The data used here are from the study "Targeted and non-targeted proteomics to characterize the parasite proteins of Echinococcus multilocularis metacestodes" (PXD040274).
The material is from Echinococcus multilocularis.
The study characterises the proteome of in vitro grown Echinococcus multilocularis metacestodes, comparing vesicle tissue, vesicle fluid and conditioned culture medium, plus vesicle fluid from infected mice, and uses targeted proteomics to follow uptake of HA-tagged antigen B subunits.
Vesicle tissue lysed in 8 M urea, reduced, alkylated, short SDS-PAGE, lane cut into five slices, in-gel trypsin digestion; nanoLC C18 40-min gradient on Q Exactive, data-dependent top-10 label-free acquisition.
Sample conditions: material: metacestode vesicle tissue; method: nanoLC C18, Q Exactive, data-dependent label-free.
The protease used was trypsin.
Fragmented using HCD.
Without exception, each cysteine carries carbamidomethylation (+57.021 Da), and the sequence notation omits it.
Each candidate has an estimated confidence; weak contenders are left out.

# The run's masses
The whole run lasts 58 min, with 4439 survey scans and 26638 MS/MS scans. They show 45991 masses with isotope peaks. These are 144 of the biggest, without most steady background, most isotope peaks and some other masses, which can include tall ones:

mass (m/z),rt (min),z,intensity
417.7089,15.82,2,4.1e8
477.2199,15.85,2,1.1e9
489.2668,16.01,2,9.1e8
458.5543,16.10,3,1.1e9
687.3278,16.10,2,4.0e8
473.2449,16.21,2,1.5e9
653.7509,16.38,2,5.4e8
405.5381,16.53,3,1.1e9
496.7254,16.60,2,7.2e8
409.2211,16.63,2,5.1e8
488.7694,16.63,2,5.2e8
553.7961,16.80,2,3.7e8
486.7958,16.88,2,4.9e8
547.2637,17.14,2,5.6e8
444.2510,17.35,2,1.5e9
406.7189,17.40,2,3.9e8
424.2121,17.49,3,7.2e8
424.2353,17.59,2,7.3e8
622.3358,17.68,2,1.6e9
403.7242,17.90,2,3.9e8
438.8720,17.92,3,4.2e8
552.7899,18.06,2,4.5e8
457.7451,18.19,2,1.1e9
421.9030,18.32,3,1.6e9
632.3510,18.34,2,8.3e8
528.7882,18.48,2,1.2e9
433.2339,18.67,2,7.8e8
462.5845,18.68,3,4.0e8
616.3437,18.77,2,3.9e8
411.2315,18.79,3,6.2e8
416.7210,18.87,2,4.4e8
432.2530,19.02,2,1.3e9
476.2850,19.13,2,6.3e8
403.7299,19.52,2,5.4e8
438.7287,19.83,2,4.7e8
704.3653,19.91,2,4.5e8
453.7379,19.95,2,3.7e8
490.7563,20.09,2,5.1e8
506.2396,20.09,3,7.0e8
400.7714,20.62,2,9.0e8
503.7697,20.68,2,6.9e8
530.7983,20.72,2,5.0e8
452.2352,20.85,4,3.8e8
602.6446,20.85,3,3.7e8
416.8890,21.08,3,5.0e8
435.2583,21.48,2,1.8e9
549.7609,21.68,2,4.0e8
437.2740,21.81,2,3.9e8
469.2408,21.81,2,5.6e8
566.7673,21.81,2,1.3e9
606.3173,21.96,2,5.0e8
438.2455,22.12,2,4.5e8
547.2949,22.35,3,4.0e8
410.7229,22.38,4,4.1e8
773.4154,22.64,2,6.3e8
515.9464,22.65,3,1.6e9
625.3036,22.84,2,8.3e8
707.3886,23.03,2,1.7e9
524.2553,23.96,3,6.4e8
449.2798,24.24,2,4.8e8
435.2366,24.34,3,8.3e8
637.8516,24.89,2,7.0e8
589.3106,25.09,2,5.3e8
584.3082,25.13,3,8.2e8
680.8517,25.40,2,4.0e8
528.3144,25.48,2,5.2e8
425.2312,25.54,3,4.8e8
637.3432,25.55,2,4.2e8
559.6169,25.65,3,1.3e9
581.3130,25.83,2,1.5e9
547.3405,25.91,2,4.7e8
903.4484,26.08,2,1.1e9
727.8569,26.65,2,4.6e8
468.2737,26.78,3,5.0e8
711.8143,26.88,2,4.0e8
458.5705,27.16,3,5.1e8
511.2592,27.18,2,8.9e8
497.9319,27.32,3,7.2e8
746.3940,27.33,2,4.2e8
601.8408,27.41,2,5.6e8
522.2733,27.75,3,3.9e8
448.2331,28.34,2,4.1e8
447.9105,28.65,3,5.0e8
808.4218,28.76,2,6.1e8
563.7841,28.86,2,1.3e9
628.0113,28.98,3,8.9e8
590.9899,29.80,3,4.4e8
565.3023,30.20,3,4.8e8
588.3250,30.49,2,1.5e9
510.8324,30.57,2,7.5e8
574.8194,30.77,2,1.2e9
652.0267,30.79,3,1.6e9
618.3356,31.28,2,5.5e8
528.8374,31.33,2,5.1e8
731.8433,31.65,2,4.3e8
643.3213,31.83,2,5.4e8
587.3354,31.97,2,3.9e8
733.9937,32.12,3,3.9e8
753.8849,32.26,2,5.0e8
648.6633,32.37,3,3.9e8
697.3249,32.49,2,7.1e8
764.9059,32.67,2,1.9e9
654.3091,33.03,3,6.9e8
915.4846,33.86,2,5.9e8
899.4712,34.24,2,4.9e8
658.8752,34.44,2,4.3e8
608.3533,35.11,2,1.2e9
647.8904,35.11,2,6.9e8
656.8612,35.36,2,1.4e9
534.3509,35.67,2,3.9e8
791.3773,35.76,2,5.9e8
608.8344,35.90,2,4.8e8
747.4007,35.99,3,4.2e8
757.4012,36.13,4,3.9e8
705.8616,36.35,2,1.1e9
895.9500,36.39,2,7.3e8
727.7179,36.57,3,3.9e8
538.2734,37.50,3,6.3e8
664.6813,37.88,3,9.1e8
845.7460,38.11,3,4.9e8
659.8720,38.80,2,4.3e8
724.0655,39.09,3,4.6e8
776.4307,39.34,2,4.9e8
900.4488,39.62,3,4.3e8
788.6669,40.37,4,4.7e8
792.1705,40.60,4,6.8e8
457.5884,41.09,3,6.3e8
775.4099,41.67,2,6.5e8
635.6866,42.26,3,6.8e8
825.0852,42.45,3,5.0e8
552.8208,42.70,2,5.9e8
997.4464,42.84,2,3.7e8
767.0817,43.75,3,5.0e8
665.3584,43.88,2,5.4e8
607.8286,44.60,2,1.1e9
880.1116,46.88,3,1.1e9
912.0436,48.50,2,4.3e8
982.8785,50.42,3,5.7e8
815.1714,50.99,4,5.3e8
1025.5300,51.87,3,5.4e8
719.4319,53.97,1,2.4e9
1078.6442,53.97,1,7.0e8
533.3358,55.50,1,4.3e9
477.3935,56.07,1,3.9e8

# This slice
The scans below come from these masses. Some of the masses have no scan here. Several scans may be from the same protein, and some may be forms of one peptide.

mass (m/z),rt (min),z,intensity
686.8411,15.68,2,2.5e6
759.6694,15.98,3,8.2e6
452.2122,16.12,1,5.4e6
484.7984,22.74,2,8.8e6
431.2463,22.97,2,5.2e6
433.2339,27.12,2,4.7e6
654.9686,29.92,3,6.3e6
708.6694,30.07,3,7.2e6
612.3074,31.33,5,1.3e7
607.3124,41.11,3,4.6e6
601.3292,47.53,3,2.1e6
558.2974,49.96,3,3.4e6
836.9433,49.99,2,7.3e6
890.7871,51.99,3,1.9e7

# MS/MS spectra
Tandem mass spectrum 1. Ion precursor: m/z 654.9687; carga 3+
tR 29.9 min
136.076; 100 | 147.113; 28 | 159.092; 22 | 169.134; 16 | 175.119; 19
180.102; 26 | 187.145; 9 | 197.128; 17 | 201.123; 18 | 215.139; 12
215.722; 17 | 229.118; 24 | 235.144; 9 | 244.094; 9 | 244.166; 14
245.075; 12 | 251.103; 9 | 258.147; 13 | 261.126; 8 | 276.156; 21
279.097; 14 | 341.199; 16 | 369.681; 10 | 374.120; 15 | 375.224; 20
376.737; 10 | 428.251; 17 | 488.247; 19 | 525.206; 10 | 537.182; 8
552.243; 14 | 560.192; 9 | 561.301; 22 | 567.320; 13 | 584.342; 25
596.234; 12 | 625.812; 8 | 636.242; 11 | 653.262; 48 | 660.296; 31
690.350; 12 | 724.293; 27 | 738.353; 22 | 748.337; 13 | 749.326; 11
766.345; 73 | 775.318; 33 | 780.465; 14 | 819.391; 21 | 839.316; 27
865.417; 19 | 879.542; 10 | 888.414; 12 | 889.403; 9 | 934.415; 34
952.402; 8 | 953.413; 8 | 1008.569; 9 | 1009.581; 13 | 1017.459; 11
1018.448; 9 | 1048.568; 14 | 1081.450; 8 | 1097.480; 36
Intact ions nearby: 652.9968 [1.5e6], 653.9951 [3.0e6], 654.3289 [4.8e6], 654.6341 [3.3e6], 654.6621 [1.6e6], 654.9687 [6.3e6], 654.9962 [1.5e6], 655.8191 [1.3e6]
Interpreted peaks:
147.113 y1 +K
276.156 y2 +E
375.224 y3 +V
561.301 y4 +W
690.350 y5 +E
819.391 y6 +E
934.415 y7 +D
1097.480 y8 +Y
525.206 b5
653.262 b7 +AG
766.345 b8 +L
865.417 b9 +V
258.147 y2-H2O
636.242 b7-NH3
748.337 b8-H2O
749.326 b8-NH3
738.353 a8
201.123 internal VE-CO
229.118 internal VE
244.094 internal NE
245.075 internal DE
251.103 internal YD-CO
279.097 internal YD
374.120 internal DEE
537.182 internal YDEE
136.076 imm Y
159.092 imm W
Ranked matches:
* SGHNEAGLVYDEEWVEK at M+1: 99%
From: COP9 signalosome complex subunit 1 (EmuJ_000933300, A0A068YA22)

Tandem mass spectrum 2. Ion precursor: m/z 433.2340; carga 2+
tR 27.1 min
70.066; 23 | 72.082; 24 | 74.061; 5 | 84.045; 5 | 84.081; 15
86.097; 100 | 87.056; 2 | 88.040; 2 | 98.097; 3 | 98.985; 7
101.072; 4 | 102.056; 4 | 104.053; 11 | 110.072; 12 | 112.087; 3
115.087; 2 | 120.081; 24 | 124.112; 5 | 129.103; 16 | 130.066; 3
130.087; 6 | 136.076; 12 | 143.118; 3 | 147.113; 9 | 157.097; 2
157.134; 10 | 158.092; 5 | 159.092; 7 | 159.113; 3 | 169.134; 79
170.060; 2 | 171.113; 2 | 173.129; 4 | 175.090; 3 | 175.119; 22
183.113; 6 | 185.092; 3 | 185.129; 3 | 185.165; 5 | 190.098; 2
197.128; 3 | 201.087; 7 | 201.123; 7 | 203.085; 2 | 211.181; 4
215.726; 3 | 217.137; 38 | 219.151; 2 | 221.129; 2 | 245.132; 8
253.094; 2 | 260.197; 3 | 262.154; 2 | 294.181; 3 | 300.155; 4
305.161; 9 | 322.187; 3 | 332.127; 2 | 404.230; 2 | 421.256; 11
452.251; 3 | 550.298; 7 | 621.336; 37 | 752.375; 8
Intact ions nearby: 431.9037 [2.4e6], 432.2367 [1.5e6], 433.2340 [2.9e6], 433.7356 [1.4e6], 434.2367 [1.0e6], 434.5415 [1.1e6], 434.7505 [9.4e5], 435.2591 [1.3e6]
Interpreted peaks:
175.119 y1 +R
322.187 y2 +F
421.256 y3 +V
550.298 y4 +E
621.336 y5 +A
752.375 y6 +M
245.132 b2 +LM
158.092 y1-NH3
305.161 y2-NH3
404.230 y3-NH3
217.137 a2
175.090 internal MA-CO
201.087 internal AE
203.085 internal MA
300.155 internal AEV
332.127 internal MAE
72.082 imm V
84.045 imm E-H2O
86.097 imm L/I
102.056 imm E
104.053 imm M
112.087 imm R-NH3
120.081 imm F
Ranked matches:
* LMAEVFR: 99%
From: COP9 signalosome complex subunit 1 (EmuJ_000933300, A0A068YA22)

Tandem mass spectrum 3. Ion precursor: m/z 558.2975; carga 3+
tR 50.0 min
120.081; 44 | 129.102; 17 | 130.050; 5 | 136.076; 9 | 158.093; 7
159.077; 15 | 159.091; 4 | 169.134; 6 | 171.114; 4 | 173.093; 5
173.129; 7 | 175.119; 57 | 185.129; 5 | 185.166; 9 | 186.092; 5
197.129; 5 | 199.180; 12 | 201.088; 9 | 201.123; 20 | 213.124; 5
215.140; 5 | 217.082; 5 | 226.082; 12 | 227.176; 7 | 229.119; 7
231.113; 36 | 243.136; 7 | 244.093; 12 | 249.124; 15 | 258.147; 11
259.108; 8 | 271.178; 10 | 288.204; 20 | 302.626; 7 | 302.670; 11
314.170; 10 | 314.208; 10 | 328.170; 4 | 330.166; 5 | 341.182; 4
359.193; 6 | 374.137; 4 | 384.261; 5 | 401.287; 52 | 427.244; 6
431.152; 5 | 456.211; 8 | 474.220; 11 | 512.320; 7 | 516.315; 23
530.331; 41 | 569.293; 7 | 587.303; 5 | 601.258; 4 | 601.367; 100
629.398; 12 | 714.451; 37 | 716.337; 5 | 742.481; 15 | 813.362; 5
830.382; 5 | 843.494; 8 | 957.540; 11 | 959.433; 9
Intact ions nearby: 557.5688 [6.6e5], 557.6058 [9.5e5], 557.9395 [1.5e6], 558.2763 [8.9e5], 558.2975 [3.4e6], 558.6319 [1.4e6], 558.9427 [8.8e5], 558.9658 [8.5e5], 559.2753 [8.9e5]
Interpreted peaks:
175.119 y1 +R
288.204 y2 +I
401.287 y3 +L
530.331 y4 +E
601.367 y5 +A
714.451 y6 +L
843.494 y7 +E
957.540 y8 +N
159.077 b2 +TG
258.147 b3 +V
359.193 b4 +T
474.220 b5 +D
587.303 b6 +L
959.433 b9 +ENE
158.093 y1-NH3
271.178 y2-NH3
384.261 y3-NH3
512.320 y4-H2O
341.182 b4-H2O
456.211 b5-H2O
569.293 b6-H2O
813.362 b8-NH3
173.093 internal AE-CO
173.129 internal VT-CO
185.129 internal LA
199.180 internal LI-CO
201.088 internal AE
201.123 internal VT
215.140 internal LE-CO
217.082 internal TD
226.082 internal EN-H2O
227.176 internal LI
229.119 internal DL
243.136 internal LE
244.093 internal EN
314.170 internal ELA
330.166 internal TDL
Ranked matches:
* TGVTDLENELAELIR: 99%
From: COP9 signalosome complex subunit 1 (EmuJ_000933300, A0A068YA22)

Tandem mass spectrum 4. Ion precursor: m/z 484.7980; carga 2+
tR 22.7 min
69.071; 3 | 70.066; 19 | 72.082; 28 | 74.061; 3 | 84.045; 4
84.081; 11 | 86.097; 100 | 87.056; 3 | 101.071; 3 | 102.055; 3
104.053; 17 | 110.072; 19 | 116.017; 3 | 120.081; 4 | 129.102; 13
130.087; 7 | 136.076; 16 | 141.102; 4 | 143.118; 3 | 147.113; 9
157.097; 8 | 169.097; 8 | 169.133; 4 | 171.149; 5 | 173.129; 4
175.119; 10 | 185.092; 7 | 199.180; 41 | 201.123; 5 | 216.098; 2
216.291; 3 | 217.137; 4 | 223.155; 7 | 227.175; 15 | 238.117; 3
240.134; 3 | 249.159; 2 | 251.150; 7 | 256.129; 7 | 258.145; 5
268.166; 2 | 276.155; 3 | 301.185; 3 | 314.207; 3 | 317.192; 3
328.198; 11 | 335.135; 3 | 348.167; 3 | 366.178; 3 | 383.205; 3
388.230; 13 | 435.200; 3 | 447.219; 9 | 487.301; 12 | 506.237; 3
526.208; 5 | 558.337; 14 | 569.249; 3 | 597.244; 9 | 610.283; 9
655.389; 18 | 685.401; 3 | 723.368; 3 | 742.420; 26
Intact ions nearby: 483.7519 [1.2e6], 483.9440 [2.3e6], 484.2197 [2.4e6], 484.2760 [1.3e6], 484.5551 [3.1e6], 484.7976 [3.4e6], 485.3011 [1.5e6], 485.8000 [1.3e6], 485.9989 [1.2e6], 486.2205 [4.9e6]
Interpreted peaks:
175.119 y1 +R
317.192 y3 +AA
388.230 y4 +A
487.301 y5 +V
558.337 y6 +A
655.389 y7 +P
328.198 y7(2+)
742.420 y8 +S
227.175 b2 +LI
314.207 b3 +S
199.180 a2
141.102 internal PA-CO
157.097 internal SP-CO
169.097 internal PA
173.129 internal IS-CO
185.092 internal SP
201.123 internal IS
238.117 internal SPA-H2O
256.129 internal SPA
268.166 internal PAV
70.066 imm P
72.082 imm V
86.097 imm L/I
Ranked matches:
* LISPAVAAAR: 99%
From: COP9 signalosome complex subunit 1 (EmuJ_000933300, A0A068YA22)
Probably co-isolated: HIDCAMIYGNEK, 3+, precursor 484.22. Ions: y1 147.113, b2 251.150, y2 276.155, b3 366.178, y4 447.219, b4 526.208, b5 597.244, y5 610.283, y6 723.368

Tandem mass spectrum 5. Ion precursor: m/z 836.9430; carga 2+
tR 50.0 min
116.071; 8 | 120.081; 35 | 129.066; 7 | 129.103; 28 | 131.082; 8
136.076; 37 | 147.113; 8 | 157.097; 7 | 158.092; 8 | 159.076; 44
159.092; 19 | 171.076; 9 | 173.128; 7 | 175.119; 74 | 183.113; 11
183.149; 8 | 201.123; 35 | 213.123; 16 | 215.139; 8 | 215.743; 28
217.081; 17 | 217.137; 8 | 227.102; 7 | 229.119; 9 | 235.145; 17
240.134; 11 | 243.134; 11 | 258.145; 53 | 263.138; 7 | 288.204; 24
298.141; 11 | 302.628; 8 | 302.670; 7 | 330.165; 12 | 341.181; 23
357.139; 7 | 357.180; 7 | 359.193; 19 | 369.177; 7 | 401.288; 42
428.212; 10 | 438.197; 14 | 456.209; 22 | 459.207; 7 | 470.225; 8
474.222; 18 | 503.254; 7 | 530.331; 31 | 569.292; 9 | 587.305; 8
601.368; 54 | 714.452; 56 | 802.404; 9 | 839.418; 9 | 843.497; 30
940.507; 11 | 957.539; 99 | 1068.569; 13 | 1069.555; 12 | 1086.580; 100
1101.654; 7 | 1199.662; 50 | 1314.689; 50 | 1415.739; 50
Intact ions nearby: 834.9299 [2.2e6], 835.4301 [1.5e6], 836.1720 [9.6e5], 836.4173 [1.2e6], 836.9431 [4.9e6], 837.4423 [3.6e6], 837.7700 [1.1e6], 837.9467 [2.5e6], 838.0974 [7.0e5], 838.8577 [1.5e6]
The same neutral mass as scan 3, at another charge and at about the same time. Recurring here: scan 3's y1, y2, y3, y4, y5, y6, y7 and y8.
Interpreted peaks:
175.119 y1 +R
288.204 y2 +I
401.288 y3 +L
530.331 y4 +E
601.368 y5 +A
714.452 y6 +L
843.497 y7 +E
957.539 y8 +N
1086.580 y9 +E
1199.662 y10 +L
1314.689 y11 +D
1415.739 y12 +T
159.076 b2 +TG
258.145 b3 +V
359.193 b4 +T
474.222 b5 +D
587.305 b6 +L
158.092 y1-NH3
940.507 y8-NH3
1068.569 y9-H2O
1069.555 y9-NH3
240.134 b3-H2O
341.181 b4-H2O
456.209 b5-H2O
569.292 b6-H2O
131.082 a2
129.103 internal GV-CO
157.097 internal GV
173.128 internal VT-CO
183.113 internal VT-H2O
201.123 internal VT
215.139 internal LE-CO
217.081 internal TD
229.119 internal DL
243.134 internal LE
330.165 internal TDL
357.180 internal LEN
428.212 internal NELA
459.207 internal TDLE
Ranked matches:
* TGVTDLENELAELIR: 99%
From: COP9 signalosome complex subunit 1 (EmuJ_000933300, A0A068YA22)

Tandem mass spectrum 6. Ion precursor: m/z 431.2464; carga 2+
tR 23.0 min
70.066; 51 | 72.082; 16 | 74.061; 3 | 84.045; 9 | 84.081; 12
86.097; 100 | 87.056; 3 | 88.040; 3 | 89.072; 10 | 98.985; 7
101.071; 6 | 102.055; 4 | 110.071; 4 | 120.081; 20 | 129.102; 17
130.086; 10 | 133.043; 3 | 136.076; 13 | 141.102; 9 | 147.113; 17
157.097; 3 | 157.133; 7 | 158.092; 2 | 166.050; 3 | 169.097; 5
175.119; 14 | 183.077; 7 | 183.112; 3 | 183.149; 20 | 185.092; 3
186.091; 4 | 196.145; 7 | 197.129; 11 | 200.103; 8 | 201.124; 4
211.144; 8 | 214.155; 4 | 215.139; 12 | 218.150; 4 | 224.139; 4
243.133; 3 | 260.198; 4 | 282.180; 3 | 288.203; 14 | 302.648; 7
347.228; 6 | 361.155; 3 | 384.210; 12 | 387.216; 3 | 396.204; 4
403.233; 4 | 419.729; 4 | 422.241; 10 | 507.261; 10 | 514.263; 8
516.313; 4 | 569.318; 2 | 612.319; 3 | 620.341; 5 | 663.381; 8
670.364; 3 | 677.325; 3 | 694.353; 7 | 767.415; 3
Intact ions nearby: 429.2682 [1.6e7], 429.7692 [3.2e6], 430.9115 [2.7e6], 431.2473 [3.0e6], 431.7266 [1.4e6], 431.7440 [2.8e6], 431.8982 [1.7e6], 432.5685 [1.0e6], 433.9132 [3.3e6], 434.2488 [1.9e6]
Interpreted peaks:
147.113 y1 +K
260.198 y2 +L
347.228 y3 +S
507.261 y4 +C
620.341 y5 +L
129.102 y1-H2O
130.086 y1-NH3
224.139 b2-H2O
101.071 a1
214.155 a2
422.241 precursor-H2O(2+)
361.155 internal LCS
84.045 imm Q-NH3
84.081 imm K-NH3
86.097 imm L/I
133.043 imm C(cam)
Ranked matches:
* QLLCSLK: 99%
From: COP9 signalosome complex subunit 1 (EmuJ_000933300, A0A068YA22)

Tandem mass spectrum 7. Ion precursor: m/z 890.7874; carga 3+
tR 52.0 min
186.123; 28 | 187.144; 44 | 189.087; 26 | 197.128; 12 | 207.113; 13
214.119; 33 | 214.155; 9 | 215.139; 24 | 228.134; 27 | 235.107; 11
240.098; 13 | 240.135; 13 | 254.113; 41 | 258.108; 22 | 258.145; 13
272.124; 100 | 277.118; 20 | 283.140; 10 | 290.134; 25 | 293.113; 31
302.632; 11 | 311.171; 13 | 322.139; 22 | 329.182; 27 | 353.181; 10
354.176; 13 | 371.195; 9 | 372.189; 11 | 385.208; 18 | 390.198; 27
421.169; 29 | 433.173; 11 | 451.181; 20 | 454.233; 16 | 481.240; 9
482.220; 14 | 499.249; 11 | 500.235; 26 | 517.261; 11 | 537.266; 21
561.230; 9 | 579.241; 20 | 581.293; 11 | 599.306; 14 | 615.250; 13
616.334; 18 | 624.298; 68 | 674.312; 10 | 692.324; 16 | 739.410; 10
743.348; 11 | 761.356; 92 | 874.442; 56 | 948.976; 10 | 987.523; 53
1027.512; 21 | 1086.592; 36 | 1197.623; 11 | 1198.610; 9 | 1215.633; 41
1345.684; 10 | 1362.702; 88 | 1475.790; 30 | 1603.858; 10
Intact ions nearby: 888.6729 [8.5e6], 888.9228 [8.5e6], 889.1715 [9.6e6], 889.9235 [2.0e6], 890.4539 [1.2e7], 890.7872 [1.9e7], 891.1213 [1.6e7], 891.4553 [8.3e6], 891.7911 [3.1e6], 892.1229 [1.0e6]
Interpreted peaks:
390.198 y3 +NEK
537.266 y4 +F
624.298 y5 +S
761.356 y6 +H
874.442 y7 +L
987.523 y8 +L
1086.592 y9 +V
1215.633 y10 +E
1362.702 y11 +F
1475.790 y12 +I
1603.858 y13 +Q
1027.512 y17(2+)
189.087 b2 +TS
290.134 b3 +T
517.261 b5 +LN
616.334 b6 +V
258.145 y2-H2O
372.189 y3-H2O
743.348 y6-H2O
1198.610 y10-NH3
1345.684 y11-NH3
272.124 b3-H2O
385.208 b4-H2O
499.249 b5-H2O
500.235 b5-NH3
599.306 b6-NH3
186.123 internal NV-CO
187.144 internal TL-CO
197.128 internal TL-H2O
207.113 internal AY-CO
214.119 internal NV
215.139 internal TL
228.134 internal LN
235.107 internal AY
240.098 internal EQ-H2O
258.108 internal EQ
277.118 internal FE
293.113 internal YE
311.171 internal TLN-H2O
322.139 internal SAY
329.182 internal TLN
353.181 internal EQI-H2O
371.195 internal EQI
421.169 internal YEQ
451.181 internal SAYE
Ranked matches:
* TSTLNVSAYEQIFEVLLHSFNEK at M+1: 99%
From: COP9 signalosome complex subunit 1 (EmuJ_000933300, A0A068YA22)

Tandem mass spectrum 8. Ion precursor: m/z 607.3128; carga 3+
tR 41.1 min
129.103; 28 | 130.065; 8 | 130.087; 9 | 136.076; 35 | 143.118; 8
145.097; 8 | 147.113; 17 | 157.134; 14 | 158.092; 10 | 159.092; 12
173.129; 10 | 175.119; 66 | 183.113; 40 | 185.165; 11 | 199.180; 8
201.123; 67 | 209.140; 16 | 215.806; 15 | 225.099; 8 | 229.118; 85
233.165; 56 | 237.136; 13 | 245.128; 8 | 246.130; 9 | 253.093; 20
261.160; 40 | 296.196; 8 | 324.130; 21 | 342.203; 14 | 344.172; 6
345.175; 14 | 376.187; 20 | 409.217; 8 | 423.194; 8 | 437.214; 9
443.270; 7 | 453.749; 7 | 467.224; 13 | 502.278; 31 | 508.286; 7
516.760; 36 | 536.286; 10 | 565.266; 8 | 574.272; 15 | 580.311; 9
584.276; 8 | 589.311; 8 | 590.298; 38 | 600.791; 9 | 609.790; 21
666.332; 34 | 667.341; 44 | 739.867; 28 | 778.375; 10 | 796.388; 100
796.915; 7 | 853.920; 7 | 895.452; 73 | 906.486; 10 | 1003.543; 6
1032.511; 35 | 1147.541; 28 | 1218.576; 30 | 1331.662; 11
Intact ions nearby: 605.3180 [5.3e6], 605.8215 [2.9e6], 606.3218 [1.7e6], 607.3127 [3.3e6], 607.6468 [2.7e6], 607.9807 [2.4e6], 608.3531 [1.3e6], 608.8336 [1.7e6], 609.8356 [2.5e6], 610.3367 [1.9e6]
Interpreted peaks:
175.119 y1 +R
467.224 y3 +YE
580.311 y4 +L
667.341 y5 +S
796.388 y6 +E
895.452 y7 +V
1032.511 y8 +H
516.760 y8(2+)
1147.541 y9 +D
574.272 y9(2+)
1218.576 y10 +A
609.790 y10(2+)
1331.662 y11 +L
666.332 y11(2+)
739.867 y12(2+) +F
853.920 y14(2+) +DL
229.118 b2 +LD
342.203 b3 +L
158.092 y1-NH3
778.375 y6-H2O
565.266 y9-H2O(2+)
600.791 y10-H2O(2+)
201.123 a2
209.140 internal HV-CO
225.099 internal DH-CO
233.165 internal LF-CO
237.136 internal HV
253.093 internal DH
261.160 internal LF
324.130 internal ADH
376.187 internal DLF
437.214 internal LADH
136.076 imm Y
Ranked matches:
* LDLFLADHVESLYER: 99%
From: COP9 signalosome complex subunit 1 (EmuJ_000933300, A0A068YA22)

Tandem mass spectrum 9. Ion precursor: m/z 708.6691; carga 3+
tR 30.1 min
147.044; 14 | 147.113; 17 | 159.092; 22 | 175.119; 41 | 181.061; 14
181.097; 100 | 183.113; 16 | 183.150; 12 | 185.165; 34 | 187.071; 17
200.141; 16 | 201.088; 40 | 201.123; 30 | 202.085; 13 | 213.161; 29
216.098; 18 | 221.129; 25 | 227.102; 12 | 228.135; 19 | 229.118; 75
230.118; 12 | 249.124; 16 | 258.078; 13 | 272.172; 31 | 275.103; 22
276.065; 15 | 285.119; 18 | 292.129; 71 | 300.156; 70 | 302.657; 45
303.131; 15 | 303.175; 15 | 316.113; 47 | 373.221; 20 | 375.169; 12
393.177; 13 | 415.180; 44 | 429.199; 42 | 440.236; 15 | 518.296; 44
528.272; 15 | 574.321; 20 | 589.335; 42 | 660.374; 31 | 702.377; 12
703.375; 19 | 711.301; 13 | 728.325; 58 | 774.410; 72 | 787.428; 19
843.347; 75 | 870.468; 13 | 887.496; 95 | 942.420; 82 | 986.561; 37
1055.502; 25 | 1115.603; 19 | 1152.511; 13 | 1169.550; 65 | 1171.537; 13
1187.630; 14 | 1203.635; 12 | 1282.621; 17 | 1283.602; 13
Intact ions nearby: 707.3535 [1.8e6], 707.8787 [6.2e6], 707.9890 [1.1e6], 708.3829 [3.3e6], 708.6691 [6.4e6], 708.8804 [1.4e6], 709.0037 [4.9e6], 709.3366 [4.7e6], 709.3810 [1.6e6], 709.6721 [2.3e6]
Interpreted peaks:
175.119 y1 +R
303.175 y2 +Q
440.236 y3 +H
728.325 y5 +QC
843.347 y6 +D
942.420 y7 +V
1055.502 y8 +I
1169.550 y9 +N
1282.621 y10 +I
292.129 b2 +YQ
393.177 b3 +T
711.301 y5-NH3
1152.511 y9-NH3
275.103 b2-NH3
375.169 b3-H2O
285.119 internal SNT-H2O
303.131 internal SNT
Ranked matches:
* YQTFSNTINIVDQCHQR: 99%
From: COP9 signalosome complex subunit 1 (EmuJ_000933300, A0A068YA22)
Probably co-isolated: IDAEVLNAAGSNLK, 2+, precursor 707.88. Ions: y1 147.113, b2 229.118, b3 300.156, b4 429.199, y5 518.296, y8 774.410, y9 887.496, y10 986.561, y11 1115.603

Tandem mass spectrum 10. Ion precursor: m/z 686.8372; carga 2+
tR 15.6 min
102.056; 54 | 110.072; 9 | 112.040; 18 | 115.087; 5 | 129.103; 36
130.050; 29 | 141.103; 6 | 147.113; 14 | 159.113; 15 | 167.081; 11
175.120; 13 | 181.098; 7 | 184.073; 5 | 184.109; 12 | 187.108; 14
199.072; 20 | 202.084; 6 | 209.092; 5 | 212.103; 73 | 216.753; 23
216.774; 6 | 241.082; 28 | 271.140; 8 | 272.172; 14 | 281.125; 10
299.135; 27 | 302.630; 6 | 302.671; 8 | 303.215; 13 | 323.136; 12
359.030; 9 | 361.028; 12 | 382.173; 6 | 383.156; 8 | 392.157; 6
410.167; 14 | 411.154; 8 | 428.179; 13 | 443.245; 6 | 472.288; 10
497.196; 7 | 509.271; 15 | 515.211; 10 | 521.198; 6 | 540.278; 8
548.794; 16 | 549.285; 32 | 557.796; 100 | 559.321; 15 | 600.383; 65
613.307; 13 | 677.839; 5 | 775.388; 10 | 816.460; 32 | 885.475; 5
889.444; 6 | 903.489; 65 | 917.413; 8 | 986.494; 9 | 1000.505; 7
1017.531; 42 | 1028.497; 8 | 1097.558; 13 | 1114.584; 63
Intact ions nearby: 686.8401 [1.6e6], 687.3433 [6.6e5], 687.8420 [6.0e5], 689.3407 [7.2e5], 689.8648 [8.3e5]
Interpreted peaks:
147.113 y1 +K
303.215 y2 +R
600.383 y5 +PTV
816.460 y7 +ES
903.489 y8 +S
1017.531 y9 +N
509.271 y9(2+)
1114.584 y10 +P
557.796 y10(2+)
130.050 b1 +[Acetyl]-S
129.103 y1-H2O
885.475 y8-H2O
443.245 y8-H2O(2+)
1000.505 y9-NH3
1097.558 y10-NH3
548.794 y10-H2O(2+)
549.285 y10-NH3(2+)
613.307 y11-H2O(2+)
241.082 b2-H2O
102.056 a1
677.839 precursor-H2O(2+)
184.073 internal NS-H2O
184.109 internal PN-CO
202.084 internal NS
212.103 internal PN
281.125 internal PNS-H2O
299.135 internal PNS
428.179 internal EPNS
515.211 internal PNSES
Ranked matches:
* [Acetyl]-SEPNSESPTVRK: 99%
From: COP9 signalosome complex subunit 1 (EmuJ_000933300, A0A068YA22)

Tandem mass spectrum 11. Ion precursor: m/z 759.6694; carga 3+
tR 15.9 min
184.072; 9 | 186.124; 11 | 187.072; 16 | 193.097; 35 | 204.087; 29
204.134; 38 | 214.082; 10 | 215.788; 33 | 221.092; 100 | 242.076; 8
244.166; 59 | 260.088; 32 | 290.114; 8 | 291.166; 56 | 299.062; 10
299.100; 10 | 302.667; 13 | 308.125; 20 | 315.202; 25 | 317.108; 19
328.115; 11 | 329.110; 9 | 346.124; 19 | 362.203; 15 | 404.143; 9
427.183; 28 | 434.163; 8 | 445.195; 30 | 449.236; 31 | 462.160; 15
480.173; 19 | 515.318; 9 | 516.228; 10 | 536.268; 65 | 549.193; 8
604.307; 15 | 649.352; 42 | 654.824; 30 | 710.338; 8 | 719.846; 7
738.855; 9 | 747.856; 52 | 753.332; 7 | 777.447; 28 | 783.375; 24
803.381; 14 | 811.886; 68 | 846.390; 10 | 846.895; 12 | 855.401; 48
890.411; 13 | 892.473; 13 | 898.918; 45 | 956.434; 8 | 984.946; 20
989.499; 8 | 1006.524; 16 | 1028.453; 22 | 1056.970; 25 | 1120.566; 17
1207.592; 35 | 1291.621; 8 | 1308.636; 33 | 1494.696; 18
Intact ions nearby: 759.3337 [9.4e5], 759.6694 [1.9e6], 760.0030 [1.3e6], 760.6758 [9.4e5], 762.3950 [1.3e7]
Interpreted peaks:
204.134 y2 +GK
291.166 y3 +S
362.203 y4 +A
449.236 y5 +S
536.268 y6 +S
649.352 y7 +L
777.447 y8 +K
892.473 y9 +D
1006.524 y10 +N
1120.566 y11 +N
1207.592 y12 +S
1308.636 y13 +T
654.824 y13(2+)
1494.696 y15 +GE
747.856 y15(2+)
783.375 y16(2+) +A
811.886 y17(2+) +G
855.401 y18(2+) +S
898.918 y19(2+) +S
956.434 y20(2+) +D
984.946 y21(2+) +G
1028.453 y22(2+) +S
1056.970 y23(2+) +G
221.092 b2 +YG
308.125 b3 +S
480.173 b5 +GD
186.124 y2-H2O
989.499 y10-NH3
1291.621 y13-NH3
710.338 y14-H2O(2+)
738.855 y15-H2O(2+)
846.390 y18-H2O(2+)
846.895 y18-NH3(2+)
890.411 y19-NH3(2+)
290.114 b3-H2O
462.160 b5-H2O
549.193 b6-H2O
193.097 a2
753.332 precursor-H2O(3+)
187.072 internal GE
242.076 internal SGD-H2O
260.088 internal SGD
317.108 internal GSGD
Ranked matches:
* YGSGDSSGAGETSNNDKLSSASGK at M+1: 99%
From: COP9 signalosome complex subunit 1 (EmuJ_000933300, A0A068YA22)

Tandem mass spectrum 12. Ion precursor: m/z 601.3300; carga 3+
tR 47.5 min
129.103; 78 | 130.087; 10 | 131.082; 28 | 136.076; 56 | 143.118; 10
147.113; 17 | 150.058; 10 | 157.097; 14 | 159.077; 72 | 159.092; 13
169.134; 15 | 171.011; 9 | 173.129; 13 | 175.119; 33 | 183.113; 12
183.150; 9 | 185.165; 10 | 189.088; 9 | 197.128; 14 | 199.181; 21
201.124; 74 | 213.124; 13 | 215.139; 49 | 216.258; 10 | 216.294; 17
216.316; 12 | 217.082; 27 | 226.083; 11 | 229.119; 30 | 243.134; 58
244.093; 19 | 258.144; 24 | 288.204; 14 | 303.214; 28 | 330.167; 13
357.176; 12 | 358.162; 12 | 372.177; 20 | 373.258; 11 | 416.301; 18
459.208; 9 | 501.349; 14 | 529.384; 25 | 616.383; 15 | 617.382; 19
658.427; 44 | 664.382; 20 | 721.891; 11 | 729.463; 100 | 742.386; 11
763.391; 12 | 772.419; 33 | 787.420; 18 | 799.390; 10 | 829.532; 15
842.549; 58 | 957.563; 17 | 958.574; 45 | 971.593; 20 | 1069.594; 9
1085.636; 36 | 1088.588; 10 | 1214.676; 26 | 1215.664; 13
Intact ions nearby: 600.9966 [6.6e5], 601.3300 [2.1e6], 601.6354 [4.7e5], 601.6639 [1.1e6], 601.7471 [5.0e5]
Interpreted peaks:
147.113 y1 +K
303.214 y2 +R
416.301 y3 +I
529.384 y4 +L
658.427 y5 +E
729.463 y6 +A
842.549 y7 +L
971.593 y8 +E
1085.636 y9 +N
1214.676 y10 +E
664.382 y11(2+) +L
721.891 y12(2+) +D
772.419 y13(2+) +T
159.077 b2 +TG
258.144 b3 +V
129.103 y1-H2O
130.087 y1-NH3
131.082 a2
330.167 internal TDL
357.176 internal LEN
358.162 internal DLE
459.208 internal TDLE
Ranked matches:
* TGVTDLENELAELIRK at M+1: 99%
From: COP9 signalosome complex subunit 1 (EmuJ_000933300, A0A068YA22)

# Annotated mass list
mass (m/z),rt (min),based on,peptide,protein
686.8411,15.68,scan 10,[Acetyl]-SEPNSESPTVRK,COP9 signalosome complex subunit 1 (A0A068YA22)
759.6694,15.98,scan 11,YGSGDSSGAGETSNNDKLSSASGK at M+1,COP9 signalosome complex subunit 1 (A0A068YA22)
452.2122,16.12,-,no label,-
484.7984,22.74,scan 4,LISPAVAAAR,COP9 signalosome complex subunit 1 (A0A068YA22)
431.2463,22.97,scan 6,QLLCSLK,COP9 signalosome complex subunit 1 (A0A068YA22)
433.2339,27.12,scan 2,LMAEVFR,COP9 signalosome complex subunit 1 (A0A068YA22)
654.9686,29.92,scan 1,SGHNEAGLVYDEEWVEK at M+1,COP9 signalosome complex subunit 1 (A0A068YA22)
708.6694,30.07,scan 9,YQTFSNTINIVDQCHQR,COP9 signalosome complex subunit 1 (A0A068YA22)
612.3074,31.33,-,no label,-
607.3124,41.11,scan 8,LDLFLADHVESLYER,COP9 signalosome complex subunit 1 (A0A068YA22)
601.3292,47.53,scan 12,TGVTDLENELAELIRK at M+1,COP9 signalosome complex subunit 1 (A0A068YA22)
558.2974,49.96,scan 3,TGVTDLENELAELIR,COP9 signalosome complex subunit 1 (A0A068YA22)
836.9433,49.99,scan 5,TGVTDLENELAELIR,COP9 signalosome complex subunit 1 (A0A068YA22)
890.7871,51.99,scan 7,TSTLNVSAYEQIFEVLLHSFNEK at M+1,COP9 signalosome complex subunit 1 (A0A068YA22)

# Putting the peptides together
- Scans 1, 2, 3, 4, 5, 6, 7, 8, 9, 10, 11 and 12: 11 peptides of COP9 signalosome complex subunit 1 (EmuJ_000933300, A0A068YA22). These scans cover residues 2-13, 70-116, 120-136, 248-257, 370-384, 404-426, 438-444 and 449-465 of its 485 residues.